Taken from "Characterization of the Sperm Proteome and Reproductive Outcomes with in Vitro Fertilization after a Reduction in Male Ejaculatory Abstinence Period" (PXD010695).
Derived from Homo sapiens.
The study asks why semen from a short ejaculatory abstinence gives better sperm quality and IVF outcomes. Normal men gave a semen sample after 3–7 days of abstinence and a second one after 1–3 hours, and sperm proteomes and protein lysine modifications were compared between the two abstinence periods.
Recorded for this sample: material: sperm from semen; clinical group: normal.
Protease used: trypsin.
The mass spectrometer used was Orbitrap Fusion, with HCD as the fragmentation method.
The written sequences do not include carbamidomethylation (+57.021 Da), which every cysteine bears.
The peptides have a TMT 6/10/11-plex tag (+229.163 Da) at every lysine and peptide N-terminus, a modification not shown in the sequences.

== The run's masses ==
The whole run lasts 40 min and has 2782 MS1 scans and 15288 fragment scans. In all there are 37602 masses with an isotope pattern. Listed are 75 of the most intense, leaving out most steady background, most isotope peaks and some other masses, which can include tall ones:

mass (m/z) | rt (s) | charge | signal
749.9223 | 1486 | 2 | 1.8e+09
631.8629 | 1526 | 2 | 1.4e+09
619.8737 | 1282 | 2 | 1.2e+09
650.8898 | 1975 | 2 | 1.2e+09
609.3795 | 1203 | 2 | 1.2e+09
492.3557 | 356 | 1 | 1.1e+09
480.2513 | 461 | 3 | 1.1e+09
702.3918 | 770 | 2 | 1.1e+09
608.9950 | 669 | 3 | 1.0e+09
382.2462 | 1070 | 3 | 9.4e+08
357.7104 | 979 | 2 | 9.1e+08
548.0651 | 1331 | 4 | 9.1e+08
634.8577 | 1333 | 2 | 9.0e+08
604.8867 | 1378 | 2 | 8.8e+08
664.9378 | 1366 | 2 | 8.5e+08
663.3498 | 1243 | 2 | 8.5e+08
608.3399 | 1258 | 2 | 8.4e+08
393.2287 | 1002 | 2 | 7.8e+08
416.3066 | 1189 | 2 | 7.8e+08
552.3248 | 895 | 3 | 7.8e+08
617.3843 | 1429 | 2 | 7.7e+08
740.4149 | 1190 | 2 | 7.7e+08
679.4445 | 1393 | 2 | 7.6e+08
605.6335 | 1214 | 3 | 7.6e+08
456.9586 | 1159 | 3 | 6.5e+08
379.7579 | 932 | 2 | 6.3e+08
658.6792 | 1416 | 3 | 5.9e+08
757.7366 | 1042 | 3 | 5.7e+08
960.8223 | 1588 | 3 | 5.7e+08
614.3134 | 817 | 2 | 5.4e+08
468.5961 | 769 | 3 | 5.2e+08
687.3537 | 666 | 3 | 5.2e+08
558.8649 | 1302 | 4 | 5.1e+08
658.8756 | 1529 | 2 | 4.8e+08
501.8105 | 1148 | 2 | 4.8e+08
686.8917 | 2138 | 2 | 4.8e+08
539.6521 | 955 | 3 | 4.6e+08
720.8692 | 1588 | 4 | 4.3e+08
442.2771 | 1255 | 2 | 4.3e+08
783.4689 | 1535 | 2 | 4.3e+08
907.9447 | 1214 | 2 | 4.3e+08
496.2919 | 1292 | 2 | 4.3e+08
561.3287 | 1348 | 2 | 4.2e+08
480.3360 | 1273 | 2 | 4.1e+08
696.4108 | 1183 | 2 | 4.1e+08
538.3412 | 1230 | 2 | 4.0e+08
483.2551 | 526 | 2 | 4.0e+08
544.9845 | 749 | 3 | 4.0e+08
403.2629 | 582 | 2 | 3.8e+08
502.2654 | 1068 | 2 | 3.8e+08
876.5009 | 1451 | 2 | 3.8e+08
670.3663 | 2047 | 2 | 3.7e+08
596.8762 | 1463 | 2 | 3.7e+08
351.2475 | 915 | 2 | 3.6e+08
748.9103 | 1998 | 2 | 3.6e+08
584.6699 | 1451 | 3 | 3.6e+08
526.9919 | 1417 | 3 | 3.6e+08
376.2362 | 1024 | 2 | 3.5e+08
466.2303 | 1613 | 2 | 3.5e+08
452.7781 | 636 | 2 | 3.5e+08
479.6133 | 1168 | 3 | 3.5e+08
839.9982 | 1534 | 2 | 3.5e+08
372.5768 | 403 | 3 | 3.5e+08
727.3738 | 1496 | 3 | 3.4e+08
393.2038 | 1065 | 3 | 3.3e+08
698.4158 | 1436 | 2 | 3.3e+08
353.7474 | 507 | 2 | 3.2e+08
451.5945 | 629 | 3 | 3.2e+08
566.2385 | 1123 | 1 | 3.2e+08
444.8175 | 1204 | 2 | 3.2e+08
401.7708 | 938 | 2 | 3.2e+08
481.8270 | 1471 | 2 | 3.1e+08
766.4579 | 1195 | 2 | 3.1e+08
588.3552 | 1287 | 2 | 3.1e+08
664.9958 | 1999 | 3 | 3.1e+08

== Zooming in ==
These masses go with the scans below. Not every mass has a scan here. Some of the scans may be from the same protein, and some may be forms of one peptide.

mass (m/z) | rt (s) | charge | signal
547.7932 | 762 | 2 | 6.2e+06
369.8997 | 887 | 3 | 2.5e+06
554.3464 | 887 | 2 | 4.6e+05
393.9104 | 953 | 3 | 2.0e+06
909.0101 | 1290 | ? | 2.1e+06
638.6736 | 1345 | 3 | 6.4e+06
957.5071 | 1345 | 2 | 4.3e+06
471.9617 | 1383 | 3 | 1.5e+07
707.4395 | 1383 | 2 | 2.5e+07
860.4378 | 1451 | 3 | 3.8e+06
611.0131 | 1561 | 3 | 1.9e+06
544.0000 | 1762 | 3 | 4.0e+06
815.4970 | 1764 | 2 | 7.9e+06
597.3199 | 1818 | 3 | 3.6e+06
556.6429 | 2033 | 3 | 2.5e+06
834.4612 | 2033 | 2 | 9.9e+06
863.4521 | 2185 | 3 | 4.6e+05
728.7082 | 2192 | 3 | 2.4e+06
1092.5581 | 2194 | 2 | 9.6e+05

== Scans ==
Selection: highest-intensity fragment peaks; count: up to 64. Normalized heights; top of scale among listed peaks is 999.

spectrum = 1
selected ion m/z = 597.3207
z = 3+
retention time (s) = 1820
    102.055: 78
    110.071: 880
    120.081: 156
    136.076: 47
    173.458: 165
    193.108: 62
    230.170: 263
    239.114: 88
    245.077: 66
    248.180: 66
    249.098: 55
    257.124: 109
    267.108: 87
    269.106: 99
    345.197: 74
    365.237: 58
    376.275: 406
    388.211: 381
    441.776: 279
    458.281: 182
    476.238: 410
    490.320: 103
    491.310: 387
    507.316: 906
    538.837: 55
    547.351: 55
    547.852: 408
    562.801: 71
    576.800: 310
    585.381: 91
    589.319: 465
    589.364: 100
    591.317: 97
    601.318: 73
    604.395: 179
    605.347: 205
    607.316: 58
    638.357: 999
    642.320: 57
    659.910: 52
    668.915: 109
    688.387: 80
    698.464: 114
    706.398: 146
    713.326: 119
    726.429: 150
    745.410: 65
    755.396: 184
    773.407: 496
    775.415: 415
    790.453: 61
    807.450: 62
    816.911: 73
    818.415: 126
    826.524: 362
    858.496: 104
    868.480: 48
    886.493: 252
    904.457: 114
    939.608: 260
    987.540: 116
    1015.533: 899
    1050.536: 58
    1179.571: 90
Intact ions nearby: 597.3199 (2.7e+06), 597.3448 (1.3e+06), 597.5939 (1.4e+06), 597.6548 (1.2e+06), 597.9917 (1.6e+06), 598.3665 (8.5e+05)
Annotated peaks: y3 at 638.357, y2 at 507.316, b7 at 1015.533, imm. H at 110.071, b5 at 773.407, b3 at 589.319, y4 at 775.415, b2 at 476.238, y1 at 376.275, y4^2 at 388.211, b8^2 at 576.800, intact tag at 230.170, b6 at 886.493, b5-H2O at 755.396, a7 at 987.540, y5 at 904.457, a6 at 858.496, internal HM at 269.106, parent-H2O^3 at 591.317, internal EH-CO at 239.114, internal EH at 267.108, imm. E at 102.055, y8^2 at 601.318, a5 at 745.410, b9^2 at 642.320, internal EH-H2O at 249.098, b6-H2O at 868.480
Rank 1: MDLPSLEHMMK (confidence 99%)
From: Spermatogenesis-associated protein 32 (SPATA32, Q96LK8)

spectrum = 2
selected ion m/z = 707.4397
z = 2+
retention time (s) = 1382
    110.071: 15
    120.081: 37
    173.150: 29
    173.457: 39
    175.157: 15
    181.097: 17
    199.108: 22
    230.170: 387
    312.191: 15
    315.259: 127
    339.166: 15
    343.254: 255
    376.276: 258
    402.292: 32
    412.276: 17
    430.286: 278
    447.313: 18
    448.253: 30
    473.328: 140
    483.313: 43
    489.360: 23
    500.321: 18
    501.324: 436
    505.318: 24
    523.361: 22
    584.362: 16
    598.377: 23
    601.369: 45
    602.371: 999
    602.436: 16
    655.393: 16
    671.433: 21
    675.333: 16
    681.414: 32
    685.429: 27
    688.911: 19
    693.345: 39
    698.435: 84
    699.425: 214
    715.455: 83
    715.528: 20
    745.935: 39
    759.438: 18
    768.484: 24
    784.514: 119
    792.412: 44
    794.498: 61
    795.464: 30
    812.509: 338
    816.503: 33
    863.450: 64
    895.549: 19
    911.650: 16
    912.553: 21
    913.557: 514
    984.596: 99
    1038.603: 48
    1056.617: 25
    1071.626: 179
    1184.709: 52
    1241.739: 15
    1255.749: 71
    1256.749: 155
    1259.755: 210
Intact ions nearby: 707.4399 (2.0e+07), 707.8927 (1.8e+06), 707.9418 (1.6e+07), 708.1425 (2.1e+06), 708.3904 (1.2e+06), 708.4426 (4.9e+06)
Annotated peaks: y3 at 602.371, y6 at 913.557, b3 at 501.324, intact tag at 230.170, b6 at 812.509, b2 at 430.286, y1 at 376.276, b1 at 343.254, b5 at 699.425, y8 at 1071.626, a3 at 473.328, a1 at 315.259, a6 at 784.514, y7 at 984.596, parent-H2O^2 at 698.435, y4 at 715.455, b6-H2O at 794.498, b8 at 1038.603, b3-H2O at 483.313, y5 at 816.503, a2 at 402.292, b5-H2O at 681.414, y2 at 505.318, b4 at 598.377, internal PT at 199.108, a5 at 671.433, y6-H2O at 895.549, b2-H2O at 412.276, internal PT-H2O at 181.097, y3-H2O at 584.362, internal PTI at 312.191
Rank 1: LSAPTIPEK (confidence 99%)
From: Spermatogenesis-associated protein 32 (SPATA32, Q96LK8)

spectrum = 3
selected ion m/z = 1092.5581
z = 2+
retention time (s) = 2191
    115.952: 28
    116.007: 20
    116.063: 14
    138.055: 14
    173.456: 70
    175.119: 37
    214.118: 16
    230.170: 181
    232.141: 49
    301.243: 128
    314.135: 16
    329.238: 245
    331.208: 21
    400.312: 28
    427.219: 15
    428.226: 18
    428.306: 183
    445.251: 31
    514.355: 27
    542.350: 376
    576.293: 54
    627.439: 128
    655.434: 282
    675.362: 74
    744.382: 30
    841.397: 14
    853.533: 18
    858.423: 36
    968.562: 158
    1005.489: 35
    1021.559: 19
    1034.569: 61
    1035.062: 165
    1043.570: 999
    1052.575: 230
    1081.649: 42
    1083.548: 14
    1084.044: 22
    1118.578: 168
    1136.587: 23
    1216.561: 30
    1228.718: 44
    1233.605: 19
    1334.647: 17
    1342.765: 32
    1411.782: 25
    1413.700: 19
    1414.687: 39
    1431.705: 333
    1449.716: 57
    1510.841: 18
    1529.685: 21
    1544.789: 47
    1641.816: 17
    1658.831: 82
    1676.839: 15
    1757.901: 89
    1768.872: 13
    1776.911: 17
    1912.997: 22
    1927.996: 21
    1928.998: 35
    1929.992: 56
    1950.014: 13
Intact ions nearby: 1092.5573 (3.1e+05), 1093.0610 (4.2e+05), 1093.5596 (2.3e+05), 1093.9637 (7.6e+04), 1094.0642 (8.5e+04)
Annotated peaks: parent-H3PO4^2 at 1043.570, b3 at 542.350, y13-H3PO4 at 1431.705, b4 at 655.434, b1 at 329.238, b2 at 428.306, intact tag at 230.170, y10-H3PO4 at 1118.578, b7 at 968.562, a4 at 627.439, a1 at 301.243, y16-H3PO4 at 1757.901, y15-H3PO4 at 1658.831, y6 at 675.362, y5 at 576.293, y2 at 232.141, y14-H3PO4 at 1544.789, b9 at 1228.718, b8 at 1081.649, y1 at 175.119, y8-H3PO4 at 858.423, y9-H3PO4 at 1005.489, b10 at 1342.765, y4 at 445.251, y7-H3PO4 at 744.382, y10 at 1216.561, a2 at 400.312, a3 at 514.355, b11-H3PO4 at 1411.782, parent-NH3^2 at 1084.044, y13 at 1529.685, y3 at 331.208, y11-H3PO4 at 1233.605, b12-H3PO4 at 1510.841, b6 at 853.533, y4-NH3 at 428.226, y12-H3PO4 at 1334.647, internal VN at 214.118, internal PTD at 314.135, internal LPTD at 427.219, parent-H2O^2 at 1083.548
Rank 1: VVNLPTDLFNS(ph)VMNVGR (confidence 99%)
From: Ropporin-1A (ROPN1, Q9HAT0) (or a close relative)

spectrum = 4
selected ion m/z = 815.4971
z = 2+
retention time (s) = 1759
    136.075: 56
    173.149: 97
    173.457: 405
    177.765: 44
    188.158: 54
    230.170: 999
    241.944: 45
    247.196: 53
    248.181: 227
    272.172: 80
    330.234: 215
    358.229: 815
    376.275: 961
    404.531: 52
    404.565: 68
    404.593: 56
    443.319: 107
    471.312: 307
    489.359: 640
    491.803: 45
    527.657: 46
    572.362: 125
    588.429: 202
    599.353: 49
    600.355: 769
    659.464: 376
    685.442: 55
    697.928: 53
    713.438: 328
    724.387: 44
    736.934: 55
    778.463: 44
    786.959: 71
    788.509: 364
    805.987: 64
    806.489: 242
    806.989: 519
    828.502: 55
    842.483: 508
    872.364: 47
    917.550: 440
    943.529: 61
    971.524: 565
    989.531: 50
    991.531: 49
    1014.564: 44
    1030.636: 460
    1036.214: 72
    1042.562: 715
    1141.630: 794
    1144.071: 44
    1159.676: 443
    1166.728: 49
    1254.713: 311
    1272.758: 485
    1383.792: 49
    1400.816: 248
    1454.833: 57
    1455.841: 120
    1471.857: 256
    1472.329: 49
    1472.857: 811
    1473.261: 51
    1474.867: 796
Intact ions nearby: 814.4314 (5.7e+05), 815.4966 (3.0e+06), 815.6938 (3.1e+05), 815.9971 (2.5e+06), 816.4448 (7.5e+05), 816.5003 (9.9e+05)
Annotated peaks: intact tag at 230.170, y1 at 376.275, b1 at 358.229, b8 at 1141.630, b3 at 600.355, b7 at 1042.562, y2 at 489.359, b6 at 971.524, parent-NH3^2 at 806.989, b5 at 842.483, y9 at 1272.758, y7 at 1030.636, y8 at 1159.676, y6 at 917.550, y4 at 659.464, y5 at 788.509, b4 at 713.438, b9 at 1254.713, b2 at 471.312, parent-H2O^2 at 806.489, a1 at 330.234, y3 at 588.429, a3 at 572.362, a2 at 443.319, a6 at 943.529, a4 at 685.442, a7 at 1014.564
Rank 1: QLELEEAVLK (confidence 99%)
From: Coiled-coil domain-containing protein 183 (CCDC183, Q5T5S1)

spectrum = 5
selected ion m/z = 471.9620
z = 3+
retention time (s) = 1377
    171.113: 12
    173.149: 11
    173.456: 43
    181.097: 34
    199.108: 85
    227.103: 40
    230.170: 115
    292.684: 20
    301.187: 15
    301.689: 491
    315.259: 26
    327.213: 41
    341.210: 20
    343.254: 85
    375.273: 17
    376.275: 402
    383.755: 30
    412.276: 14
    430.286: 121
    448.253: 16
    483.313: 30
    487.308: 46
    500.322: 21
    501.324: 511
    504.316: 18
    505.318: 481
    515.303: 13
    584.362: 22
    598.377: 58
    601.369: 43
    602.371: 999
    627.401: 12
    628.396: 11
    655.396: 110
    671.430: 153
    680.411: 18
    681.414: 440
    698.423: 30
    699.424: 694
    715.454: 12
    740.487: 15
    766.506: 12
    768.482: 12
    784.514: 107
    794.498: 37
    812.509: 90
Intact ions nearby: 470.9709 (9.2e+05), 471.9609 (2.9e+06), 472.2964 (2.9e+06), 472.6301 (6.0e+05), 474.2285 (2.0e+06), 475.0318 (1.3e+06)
Same neutral mass as scan 2, in a different charge state and at about the same time. Recurring here: scan 2's b3, b4, b5, b6, y1, y2, y3 and y4.
Annotated peaks: y3 at 602.371, b5 at 699.424, b3 at 501.324, y3^2 at 301.689, y2 at 505.318, b5-H2O at 681.414, y1 at 376.275, a5 at 671.430, b2 at 430.286, intact tag at 230.170, a6 at 784.514, b6 at 812.509, internal PT at 199.108, b1 at 343.254, b4 at 598.377, y2-H2O at 487.308, internal PE at 227.103, b6-H2O at 794.498, internal PT-H2O at 181.097, y4-NH3 at 698.423, b3-H2O at 483.313, a1 at 315.259, y3-H2O at 584.362, y3-H2O^2 at 292.684, b2-H2O at 412.276, y4 at 715.454, internal PT-CO at 171.113
Rank 1: LSAPTIPEK (confidence 99%)
From: Spermatogenesis-associated protein 32 (SPATA32, Q96LK8)

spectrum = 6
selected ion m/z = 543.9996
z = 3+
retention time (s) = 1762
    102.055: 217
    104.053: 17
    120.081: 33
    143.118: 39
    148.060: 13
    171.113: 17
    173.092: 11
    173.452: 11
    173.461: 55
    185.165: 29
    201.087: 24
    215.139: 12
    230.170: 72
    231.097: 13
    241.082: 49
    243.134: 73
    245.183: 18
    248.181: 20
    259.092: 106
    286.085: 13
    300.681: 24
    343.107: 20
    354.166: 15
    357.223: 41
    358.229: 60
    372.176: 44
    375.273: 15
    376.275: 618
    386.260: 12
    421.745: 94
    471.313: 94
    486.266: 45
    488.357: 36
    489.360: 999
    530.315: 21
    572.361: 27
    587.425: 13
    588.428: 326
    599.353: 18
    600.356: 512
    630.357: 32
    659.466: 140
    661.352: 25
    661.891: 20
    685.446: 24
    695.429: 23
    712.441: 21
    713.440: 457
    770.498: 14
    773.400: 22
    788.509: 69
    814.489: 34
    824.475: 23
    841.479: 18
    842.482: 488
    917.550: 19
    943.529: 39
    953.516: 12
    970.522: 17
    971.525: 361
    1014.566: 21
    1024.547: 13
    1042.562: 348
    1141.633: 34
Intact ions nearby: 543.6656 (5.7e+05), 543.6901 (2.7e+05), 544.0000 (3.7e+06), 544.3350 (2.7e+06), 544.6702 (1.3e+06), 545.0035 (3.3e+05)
Same neutral mass as scan 4, in a different charge state and at about the same time. Shared peaks include scan 4's b7, b8, y1, y2, y3, y4, y5 and y6.
Annotated peaks: y2 at 489.360, y1 at 376.275, b3 at 600.356, b5 at 842.482, b4 at 713.440, b6 at 971.525, b7 at 1042.562, y3 at 588.428, imm. E at 102.055, y4 at 659.466, internal EE at 259.092, b2 at 471.313, internal LE at 243.134, intact tag at 230.170, y5 at 788.509, b1 at 358.229, internal EE-H2O at 241.082, internal ELE at 372.176, a6 at 943.529, internal AV-CO at 143.118, b8 at 1141.633, a5 at 814.489, a3 at 572.361, a4 at 685.446, internal EA at 201.087, b4-H2O at 695.429, b5-H2O at 824.475, a7 at 1014.566, y6 at 917.550, y2^2 at 245.183, internal AV at 171.113, internal ELE-H2O at 354.166, y5-H2O at 770.498, b7-H2O at 1024.547, internal EE-CO at 231.097, b6-H2O at 953.516, internal LE-CO at 215.139, internal EA-CO at 173.092
Rank 1: QLELEEAVLK (confidence 99%)
From: Coiled-coil domain-containing protein 183 (CCDC183, Q5T5S1)

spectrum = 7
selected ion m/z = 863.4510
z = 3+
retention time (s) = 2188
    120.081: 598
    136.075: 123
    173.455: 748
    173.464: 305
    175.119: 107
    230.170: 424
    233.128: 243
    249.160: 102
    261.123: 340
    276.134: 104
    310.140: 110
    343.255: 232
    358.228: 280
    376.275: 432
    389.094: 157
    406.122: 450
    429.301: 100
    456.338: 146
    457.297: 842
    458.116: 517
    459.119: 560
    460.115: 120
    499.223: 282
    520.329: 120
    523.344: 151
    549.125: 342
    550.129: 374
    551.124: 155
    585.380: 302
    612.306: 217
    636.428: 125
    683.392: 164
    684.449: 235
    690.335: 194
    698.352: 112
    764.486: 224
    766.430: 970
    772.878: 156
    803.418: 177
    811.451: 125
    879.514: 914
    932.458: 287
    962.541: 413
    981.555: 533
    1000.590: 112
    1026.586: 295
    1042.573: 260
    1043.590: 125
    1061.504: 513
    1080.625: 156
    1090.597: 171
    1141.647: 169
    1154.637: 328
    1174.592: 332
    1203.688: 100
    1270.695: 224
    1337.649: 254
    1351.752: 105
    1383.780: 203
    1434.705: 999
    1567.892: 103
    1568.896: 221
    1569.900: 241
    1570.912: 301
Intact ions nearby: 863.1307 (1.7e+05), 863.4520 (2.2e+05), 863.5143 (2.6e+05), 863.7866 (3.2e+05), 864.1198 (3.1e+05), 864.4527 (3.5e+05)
Annotated peaks: y11 at 1434.705, b5 at 766.430, b6 at 879.514, b2 at 457.297, imm. F at 120.081, y8 at 1061.504, intact tag at 230.170, y9 at 1174.592, b8 at 1154.637, b7 at 1026.586, y7 at 932.458, b1 at 358.228, y10 at 1337.649, y5 at 690.335, y6 at 803.418, y12-H2O^2 at 772.878, imm. Y at 136.075, internal PPDLFQ at 698.352, internal PPD at 310.140, y1 at 175.119, a2 at 429.301
Rank 1: QVPPDLFQPYIEEICQNLR (confidence 99%)
From: Beta-adrenergic receptor kinase 1 (GRK2, P25098)

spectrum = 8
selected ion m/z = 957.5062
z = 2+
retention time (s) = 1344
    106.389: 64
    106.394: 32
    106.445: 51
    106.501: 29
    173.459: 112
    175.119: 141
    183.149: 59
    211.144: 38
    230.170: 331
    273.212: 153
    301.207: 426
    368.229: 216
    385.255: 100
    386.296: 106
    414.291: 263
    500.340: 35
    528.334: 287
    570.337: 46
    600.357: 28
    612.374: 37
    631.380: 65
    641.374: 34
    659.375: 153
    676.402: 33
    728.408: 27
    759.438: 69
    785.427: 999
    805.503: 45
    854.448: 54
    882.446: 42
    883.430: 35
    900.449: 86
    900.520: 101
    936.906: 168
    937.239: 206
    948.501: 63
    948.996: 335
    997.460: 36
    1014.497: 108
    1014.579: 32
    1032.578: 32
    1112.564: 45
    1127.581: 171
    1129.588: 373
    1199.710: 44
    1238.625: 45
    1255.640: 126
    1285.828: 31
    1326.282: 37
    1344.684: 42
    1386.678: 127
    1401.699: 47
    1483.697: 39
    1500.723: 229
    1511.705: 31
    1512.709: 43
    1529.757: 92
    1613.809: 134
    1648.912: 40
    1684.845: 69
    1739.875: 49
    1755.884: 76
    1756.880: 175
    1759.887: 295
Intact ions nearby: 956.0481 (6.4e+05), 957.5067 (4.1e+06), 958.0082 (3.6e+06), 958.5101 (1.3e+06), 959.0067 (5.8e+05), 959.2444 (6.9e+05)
Annotated peaks: y8 at 785.427, b1 at 301.207, b8 at 1129.588, parent-NH3^2 at 948.996, intact tag at 230.170, b3 at 528.334, b2 at 414.291, y14 at 1500.723, y3-NH3 at 368.229, y11 at 1127.581, b4 at 659.375, a1 at 273.212, y1 at 175.119, y15 at 1613.809, y13 at 1386.678, y12 at 1255.640, y10 at 1014.497, a2 at 386.296, b6 at 900.520, y3 at 385.255, b13 at 1529.757, y9 at 900.449, a4 at 631.380, parent-H2O^2 at 948.501, internal PI-CO at 183.149, b12 at 1401.699, y5 at 570.337, b8-NH3 at 1112.564, y9-H2O at 882.446, b11 at 1344.684, y14-NH3 at 1483.697, internal PI at 211.144, a3 at 500.340, y9-NH3 at 883.430, y6 at 641.374, y7 at 728.408
Rank 1: AINMQLNN(deam)GSAGQPIR (confidence 99%)
From: Spermatogenesis-associated protein 32 (SPATA32, Q96LK8)

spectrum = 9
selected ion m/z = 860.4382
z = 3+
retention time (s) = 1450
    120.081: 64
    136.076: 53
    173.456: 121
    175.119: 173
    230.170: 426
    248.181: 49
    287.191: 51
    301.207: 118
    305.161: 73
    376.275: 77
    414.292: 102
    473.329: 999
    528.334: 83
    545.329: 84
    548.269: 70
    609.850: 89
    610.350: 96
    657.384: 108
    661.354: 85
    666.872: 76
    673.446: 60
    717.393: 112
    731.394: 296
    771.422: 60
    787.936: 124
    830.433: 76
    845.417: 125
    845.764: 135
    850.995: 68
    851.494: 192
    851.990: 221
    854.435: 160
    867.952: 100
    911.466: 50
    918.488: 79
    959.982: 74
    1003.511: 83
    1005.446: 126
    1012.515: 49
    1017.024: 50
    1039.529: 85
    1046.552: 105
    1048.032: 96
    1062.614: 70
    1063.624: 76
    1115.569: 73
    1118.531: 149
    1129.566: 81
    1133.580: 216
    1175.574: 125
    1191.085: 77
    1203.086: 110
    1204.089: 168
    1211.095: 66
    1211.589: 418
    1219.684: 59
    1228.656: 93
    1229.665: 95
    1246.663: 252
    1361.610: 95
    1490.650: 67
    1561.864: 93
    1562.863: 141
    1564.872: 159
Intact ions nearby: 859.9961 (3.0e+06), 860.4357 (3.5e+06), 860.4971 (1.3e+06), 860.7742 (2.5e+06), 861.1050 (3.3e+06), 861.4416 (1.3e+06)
Annotated peaks: intact tag at 230.170, b9^2 at 731.394, y1 at 175.119, parent-H2O^3 at 854.435, y9 at 1118.531, y8 at 1005.446, y7 at 845.417, b10^2 at 787.936, b11^2 at 867.952, b7^2 M+1 at 610.350, b15^2 at 1048.032, y11 at 1361.610, b7^2 at 609.850, b4 at 661.354, b15-NH3^2 at 1039.529, b6^2 at 545.329, b14-H2O^2 at 1003.511, b16^2 at 1129.566, b8^2 at 666.872, y14^2 at 959.982, y2-NH3 at 305.161, b3 at 548.269, y12 at 1490.650, imm. F at 120.081, imm. Y at 136.076, b1 at 287.191, b12^2 at 911.466, b14^2 at 1012.515
Rank 1: GTCIAKENELCSTTAYFR (confidence 99%)
From: Prostate and testis expressed protein 4 (PATE4, P0C8F1)

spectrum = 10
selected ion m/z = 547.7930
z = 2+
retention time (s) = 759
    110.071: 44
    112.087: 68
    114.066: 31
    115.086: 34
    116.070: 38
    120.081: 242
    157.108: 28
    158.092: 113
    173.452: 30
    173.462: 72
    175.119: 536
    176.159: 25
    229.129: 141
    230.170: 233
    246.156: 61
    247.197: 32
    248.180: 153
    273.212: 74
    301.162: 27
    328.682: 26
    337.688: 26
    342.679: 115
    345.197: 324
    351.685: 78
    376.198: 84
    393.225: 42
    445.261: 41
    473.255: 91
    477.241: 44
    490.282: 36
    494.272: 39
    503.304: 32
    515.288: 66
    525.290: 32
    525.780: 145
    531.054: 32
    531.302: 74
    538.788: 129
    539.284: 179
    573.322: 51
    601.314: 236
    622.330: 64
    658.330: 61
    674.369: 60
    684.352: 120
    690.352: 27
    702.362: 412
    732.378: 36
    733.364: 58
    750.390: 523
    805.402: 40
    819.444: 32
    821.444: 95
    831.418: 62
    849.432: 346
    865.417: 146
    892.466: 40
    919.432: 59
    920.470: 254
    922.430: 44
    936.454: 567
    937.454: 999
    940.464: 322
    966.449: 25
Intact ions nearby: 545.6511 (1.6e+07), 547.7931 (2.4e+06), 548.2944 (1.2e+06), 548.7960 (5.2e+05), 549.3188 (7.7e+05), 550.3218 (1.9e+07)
Annotated peaks: y1 at 175.119, y6 at 750.390, b4 at 702.362, b5 at 849.432, b1 at 345.197, b6 at 920.470, imm. F at 120.081, b3 at 601.314, intact tag at 230.170, parent-NH3^2 at 539.284, y2-NH3 at 229.129, parent-H2O^2 at 538.788, b4-H2O at 684.352, y1-NH3 at 158.092, b2 at 473.255, y3-NH3 at 376.198, imm. R-NH3 at 112.087, y5 at 622.330, b5-H2O at 831.418, y2 at 246.156, a4 at 674.369, y6-NH3 at 733.364, a3 at 573.322, y4-NH3 at 477.241, y3 at 393.225, a2 at 445.261, y4 at 494.272, y6-H2O at 732.378, y1-H2O at 157.108
Rank 1: DQQTFAR (confidence 99%)
From: Tumor necrosis factor receptor type 1-associated DEATH domain protein (TRADD, Q15628)

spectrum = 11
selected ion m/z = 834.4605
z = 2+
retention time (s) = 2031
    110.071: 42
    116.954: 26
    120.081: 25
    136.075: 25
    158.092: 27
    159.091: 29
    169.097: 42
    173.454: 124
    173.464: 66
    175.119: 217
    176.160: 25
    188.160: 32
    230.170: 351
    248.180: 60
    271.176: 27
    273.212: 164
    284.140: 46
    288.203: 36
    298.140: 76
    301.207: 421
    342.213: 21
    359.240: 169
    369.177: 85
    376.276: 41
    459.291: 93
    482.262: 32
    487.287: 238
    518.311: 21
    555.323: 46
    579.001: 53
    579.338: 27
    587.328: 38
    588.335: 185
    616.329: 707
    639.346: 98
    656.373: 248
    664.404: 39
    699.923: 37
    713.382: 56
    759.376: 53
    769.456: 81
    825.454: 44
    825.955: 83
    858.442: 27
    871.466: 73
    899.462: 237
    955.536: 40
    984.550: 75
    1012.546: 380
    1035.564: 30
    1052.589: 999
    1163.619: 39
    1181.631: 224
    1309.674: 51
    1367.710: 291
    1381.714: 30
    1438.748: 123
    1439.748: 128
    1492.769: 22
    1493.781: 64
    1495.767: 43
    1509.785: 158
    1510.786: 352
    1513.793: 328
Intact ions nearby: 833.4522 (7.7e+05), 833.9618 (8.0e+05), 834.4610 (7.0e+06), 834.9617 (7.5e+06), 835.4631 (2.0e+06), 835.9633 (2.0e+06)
Annotated peaks: y9 at 1052.589, b3 at 616.329, b1 at 301.207, b6 at 1012.546, intact tag at 230.170, y11 at 1367.710, y6 at 656.373, b2 at 487.287, b5 at 899.462, y10 at 1181.631, y1 at 175.119, a3 at 588.335, y3 at 359.240, a1 at 273.212, y6-NH3 at 639.346, a2 at 459.291, internal PAEA at 369.177, parent-H2O^2 M+1 at 825.955, y7 at 769.456, internal PAE at 298.140, a6 at 984.550, a5 at 871.466, b4 at 713.382, b9 at 1309.674, internal PW at 284.140, parent-H2O^2 at 825.454, internal PA at 169.097, y8 at 955.536, y10-H2O at 1163.619, y2 at 288.203, internal PAEAL at 482.262, y9-NH3 at 1035.564, imm. W at 159.091, y1-NH3 at 158.092, y2-NH3 at 271.176, y3-NH3 at 342.213
Rank 1: AWEPWLPAEALR (confidence 99%)
From: Sphingomyelin phosphodiesterase (SMPD1, P17405)

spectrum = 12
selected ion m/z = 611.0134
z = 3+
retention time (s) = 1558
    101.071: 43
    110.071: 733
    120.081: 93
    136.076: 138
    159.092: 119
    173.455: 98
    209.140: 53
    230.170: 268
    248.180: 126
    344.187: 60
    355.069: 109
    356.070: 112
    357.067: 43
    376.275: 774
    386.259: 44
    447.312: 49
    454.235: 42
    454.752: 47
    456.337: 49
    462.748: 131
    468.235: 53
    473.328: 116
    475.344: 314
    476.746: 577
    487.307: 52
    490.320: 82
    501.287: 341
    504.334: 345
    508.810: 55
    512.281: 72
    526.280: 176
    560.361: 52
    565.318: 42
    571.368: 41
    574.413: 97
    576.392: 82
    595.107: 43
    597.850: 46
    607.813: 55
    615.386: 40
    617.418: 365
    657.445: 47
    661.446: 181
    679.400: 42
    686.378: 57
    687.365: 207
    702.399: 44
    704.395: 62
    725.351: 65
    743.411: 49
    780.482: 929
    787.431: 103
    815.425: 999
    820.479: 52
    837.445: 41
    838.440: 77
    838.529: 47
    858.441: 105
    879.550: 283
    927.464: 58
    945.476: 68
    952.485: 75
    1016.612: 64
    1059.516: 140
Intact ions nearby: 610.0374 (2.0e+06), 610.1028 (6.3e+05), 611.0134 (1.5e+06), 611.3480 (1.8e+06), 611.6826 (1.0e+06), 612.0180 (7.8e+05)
Annotated peaks: b5 at 815.425, y4 at 780.482, y1 at 376.275, imm. H at 110.071, b6^2 at 476.746, y3 at 617.418, y2 at 504.334, b3 at 501.287, y5 at 879.550, intact tag at 230.170, b4 at 687.365, b7^2 at 526.280, imm. Y at 136.076, imm. W at 159.092, a5 at 787.431, b6 at 952.485, y6 at 1016.612, b8^2 at 607.813, y6^2 at 508.810, b6-NH3^2 at 468.235, y2-NH3 at 487.307, b2 at 386.259, imm. Q at 101.071
Rank 1: GVDWQHVYLQK (confidence 99%)
From: G protein-coupled receptor kinase 3 (GRK3, P35626)

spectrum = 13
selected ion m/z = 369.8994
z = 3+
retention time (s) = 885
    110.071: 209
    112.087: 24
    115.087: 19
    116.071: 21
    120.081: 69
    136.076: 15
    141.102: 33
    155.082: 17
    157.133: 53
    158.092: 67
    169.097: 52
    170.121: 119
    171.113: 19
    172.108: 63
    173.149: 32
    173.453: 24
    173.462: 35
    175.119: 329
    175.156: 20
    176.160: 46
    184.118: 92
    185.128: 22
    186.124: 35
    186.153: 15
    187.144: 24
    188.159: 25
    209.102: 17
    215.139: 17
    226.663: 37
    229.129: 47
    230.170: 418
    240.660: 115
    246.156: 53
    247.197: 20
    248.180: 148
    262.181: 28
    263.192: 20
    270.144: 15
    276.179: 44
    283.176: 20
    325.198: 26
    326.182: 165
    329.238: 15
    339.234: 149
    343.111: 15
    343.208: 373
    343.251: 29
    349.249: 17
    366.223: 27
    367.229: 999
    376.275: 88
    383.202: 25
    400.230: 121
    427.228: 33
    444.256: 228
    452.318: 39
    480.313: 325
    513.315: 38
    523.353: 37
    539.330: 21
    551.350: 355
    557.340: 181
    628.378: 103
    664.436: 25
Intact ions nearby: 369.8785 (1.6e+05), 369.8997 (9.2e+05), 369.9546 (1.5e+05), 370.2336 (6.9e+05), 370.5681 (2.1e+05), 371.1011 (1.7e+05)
Annotated peaks: b1 at 367.229, intact tag at 230.170, y3 at 343.208, b3 at 551.350, y1 at 175.119, b2 at 480.313, y4 at 444.256, imm. H at 110.071, y5 at 557.340, y3-NH3 at 326.182, a1 at 339.234, b2^2 at 240.660, y6 at 628.378, b1^2 at 184.118, y1-NH3 at 158.092, y3^2 at 172.108, internal LA-CO at 157.133, y2 at 246.156, internal PA at 169.097, y2-NH3 at 229.129, b3^2 at 276.179, a2 at 452.318, a3 at 523.353, y4-NH3 at 427.228, internal PA-CO at 141.102, y3-H2O at 325.198, b4 at 664.436, imm. R-NH3 at 112.087, internal IT-CO at 187.144, internal LA at 185.128, y5-H2O at 539.330, internal IT at 215.139, internal TPA at 270.144
Rank 1: HLAITPAR (confidence 99%)
From: Probable E3 ubiquitin-protein ligase HECTD4 (HECTD4, Q9Y4D8)

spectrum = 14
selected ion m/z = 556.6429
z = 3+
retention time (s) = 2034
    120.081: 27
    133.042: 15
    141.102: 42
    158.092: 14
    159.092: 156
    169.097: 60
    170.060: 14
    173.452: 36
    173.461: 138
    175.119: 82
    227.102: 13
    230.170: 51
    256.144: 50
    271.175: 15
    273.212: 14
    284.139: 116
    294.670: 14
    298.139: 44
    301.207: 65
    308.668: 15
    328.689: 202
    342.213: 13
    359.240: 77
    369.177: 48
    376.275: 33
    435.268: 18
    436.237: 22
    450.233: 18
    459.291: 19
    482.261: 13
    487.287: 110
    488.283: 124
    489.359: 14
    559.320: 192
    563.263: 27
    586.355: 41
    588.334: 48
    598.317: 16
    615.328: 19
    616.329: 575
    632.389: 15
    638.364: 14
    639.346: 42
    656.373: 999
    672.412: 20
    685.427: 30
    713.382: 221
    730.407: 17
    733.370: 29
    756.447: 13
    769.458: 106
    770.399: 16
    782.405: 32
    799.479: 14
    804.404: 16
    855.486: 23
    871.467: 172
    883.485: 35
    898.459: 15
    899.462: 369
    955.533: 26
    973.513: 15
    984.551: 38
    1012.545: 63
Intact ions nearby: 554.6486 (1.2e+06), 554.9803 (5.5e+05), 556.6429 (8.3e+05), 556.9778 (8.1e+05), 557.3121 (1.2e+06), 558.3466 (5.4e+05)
Same neutral mass as scan 11, in a different charge state and at about the same time. Shared peaks include scan 11's b4, b5, b6, y1, y3, y6, y7 and y8.
Annotated peaks: y6 at 656.373, b3 at 616.329, b5 at 899.462, b4 at 713.382, y6^2 at 328.689, y5 at 559.320, a5 at 871.467, imm. W at 159.092, y4 at 488.283, internal PW at 284.139, b2 at 487.287, y7 at 769.458, y1 at 175.119, y3 at 359.240, b1 at 301.207, b6 at 1012.545, internal PA at 169.097, intact tag at 230.170, internal PW-CO at 256.144, internal PAEA at 369.177, a3 at 588.334, internal PAE at 298.139, internal PA-CO at 141.102, y6-NH3 at 639.346, a6 at 984.551, y8 at 955.533, a2 at 459.291, b3-H2O at 598.317, y2-NH3 at 271.175, y1-NH3 at 158.092, a1 at 273.212, y6-H2O at 638.364, internal PAEAL at 482.261, internal EP at 227.102, y3-NH3 at 342.213
Rank 1: AWEPWLPAEALR (confidence 99%)
From: Sphingomyelin phosphodiesterase (SMPD1, P17405)

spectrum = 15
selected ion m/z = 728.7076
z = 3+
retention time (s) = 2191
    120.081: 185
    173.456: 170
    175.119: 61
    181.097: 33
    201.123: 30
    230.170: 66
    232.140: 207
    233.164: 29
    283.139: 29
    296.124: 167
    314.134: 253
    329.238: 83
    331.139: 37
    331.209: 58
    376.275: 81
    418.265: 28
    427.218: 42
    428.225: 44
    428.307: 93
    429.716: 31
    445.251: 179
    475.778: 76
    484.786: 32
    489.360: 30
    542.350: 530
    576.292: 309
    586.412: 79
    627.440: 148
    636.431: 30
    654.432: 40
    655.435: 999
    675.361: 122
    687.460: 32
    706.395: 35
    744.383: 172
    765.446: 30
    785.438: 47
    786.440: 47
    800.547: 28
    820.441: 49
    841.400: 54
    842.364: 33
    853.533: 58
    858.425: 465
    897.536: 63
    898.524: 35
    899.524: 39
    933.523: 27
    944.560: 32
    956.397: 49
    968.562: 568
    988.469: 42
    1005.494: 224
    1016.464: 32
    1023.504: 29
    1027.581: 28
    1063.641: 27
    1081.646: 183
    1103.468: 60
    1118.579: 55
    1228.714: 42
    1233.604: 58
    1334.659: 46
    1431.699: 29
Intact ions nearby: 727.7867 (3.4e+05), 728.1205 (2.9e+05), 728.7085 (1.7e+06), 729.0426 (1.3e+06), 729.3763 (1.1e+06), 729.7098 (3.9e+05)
The same neutral mass as scan 3, in a different charge state and at about the same time. The peaks in common include that scan's b8, b9, y1, y2, y3, y4, y5 and y6.
Annotated peaks: b4 at 655.435, b7 at 968.562, b3 at 542.350, y8-H3PO4 at 858.425, y5 at 576.292, internal PTD at 314.134, y9-H3PO4 at 1005.494, y2 at 232.140, imm. F at 120.081, b8 at 1081.646, y4 at 445.251, y7-H3PO4 at 744.383, internal PTD-H2O at 296.124, a4 at 627.440, y6 at 675.361, b2 at 428.307, b1 at 329.238, intact tag at 230.170, y1 at 175.119, y9 at 1103.468, y3 at 331.209, y11-H3PO4 at 1233.604, b6 at 853.533, y10-H3PO4 at 1118.579, y8 at 956.397, y12-H3PO4 at 1334.659, y4-NH3 at 428.225, internal LPTD at 427.218, b9 at 1228.714, y7 at 842.364, y8-H3PO4^2 at 429.716, y13-H3PO4 at 1431.699, b8-H2O at 1063.641
Rank 1: VVNLPTDLFNS(ph)VMNVGR (confidence 99%)
From: Ropporin-1A (ROPN1, Q9HAT0) (or a close relative)

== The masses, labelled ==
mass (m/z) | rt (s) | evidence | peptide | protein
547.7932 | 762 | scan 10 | DQQTFAR | TRADD
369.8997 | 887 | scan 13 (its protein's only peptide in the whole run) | HLAITPAR | HECTD4 (rests on one peptide)
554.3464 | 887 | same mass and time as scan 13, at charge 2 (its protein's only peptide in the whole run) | HLAITPAR | HECTD4 (rests on one peptide)
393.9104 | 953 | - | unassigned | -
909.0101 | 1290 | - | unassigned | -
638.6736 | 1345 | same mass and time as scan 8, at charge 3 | AINMQLNN(deam)GSAGQPIR | SPATA32
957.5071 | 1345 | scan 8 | AINMQLNN(deam)GSAGQPIR | SPATA32
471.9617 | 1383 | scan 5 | LSAPTIPEK | SPATA32
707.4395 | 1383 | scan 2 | LSAPTIPEK | SPATA32
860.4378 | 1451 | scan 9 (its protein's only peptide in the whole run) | GTCIAKENELCSTTAYFR | PATE4 (rests on one peptide)
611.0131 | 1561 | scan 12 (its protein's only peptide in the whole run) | GVDWQHVYLQK | GRK3 (rests on one peptide)
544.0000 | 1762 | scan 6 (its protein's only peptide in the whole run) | QLELEEAVLK | CCDC183 (rests on one peptide)
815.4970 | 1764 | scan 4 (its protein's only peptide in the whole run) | QLELEEAVLK | CCDC183 (rests on one peptide)
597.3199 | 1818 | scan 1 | MDLPSLEHMMK | SPATA32
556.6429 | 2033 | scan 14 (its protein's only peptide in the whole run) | AWEPWLPAEALR | SMPD1 (rests on one peptide)
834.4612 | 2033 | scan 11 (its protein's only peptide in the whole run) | AWEPWLPAEALR | SMPD1 (rests on one peptide)
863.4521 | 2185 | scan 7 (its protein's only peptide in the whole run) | QVPPDLFQPYIEEICQNLR | GRK2 (rests on one peptide)
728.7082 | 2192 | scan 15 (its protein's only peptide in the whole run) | VVNLPTDLFNS(ph)VMNVGR | ROPN1 (or a close relative) (rests on one peptide)
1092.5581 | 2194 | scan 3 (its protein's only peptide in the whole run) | VVNLPTDLFNS(ph)VMNVGR | ROPN1 (or a close relative) (rests on one peptide)

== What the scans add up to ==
- Scans 1, 2, 5 and 8: 3 peptides of Spermatogenesis-associated protein 32 (SPATA32, Q96LK8). These scans cover residues 174-189, 256-266 and 376-384 of its 384 residues.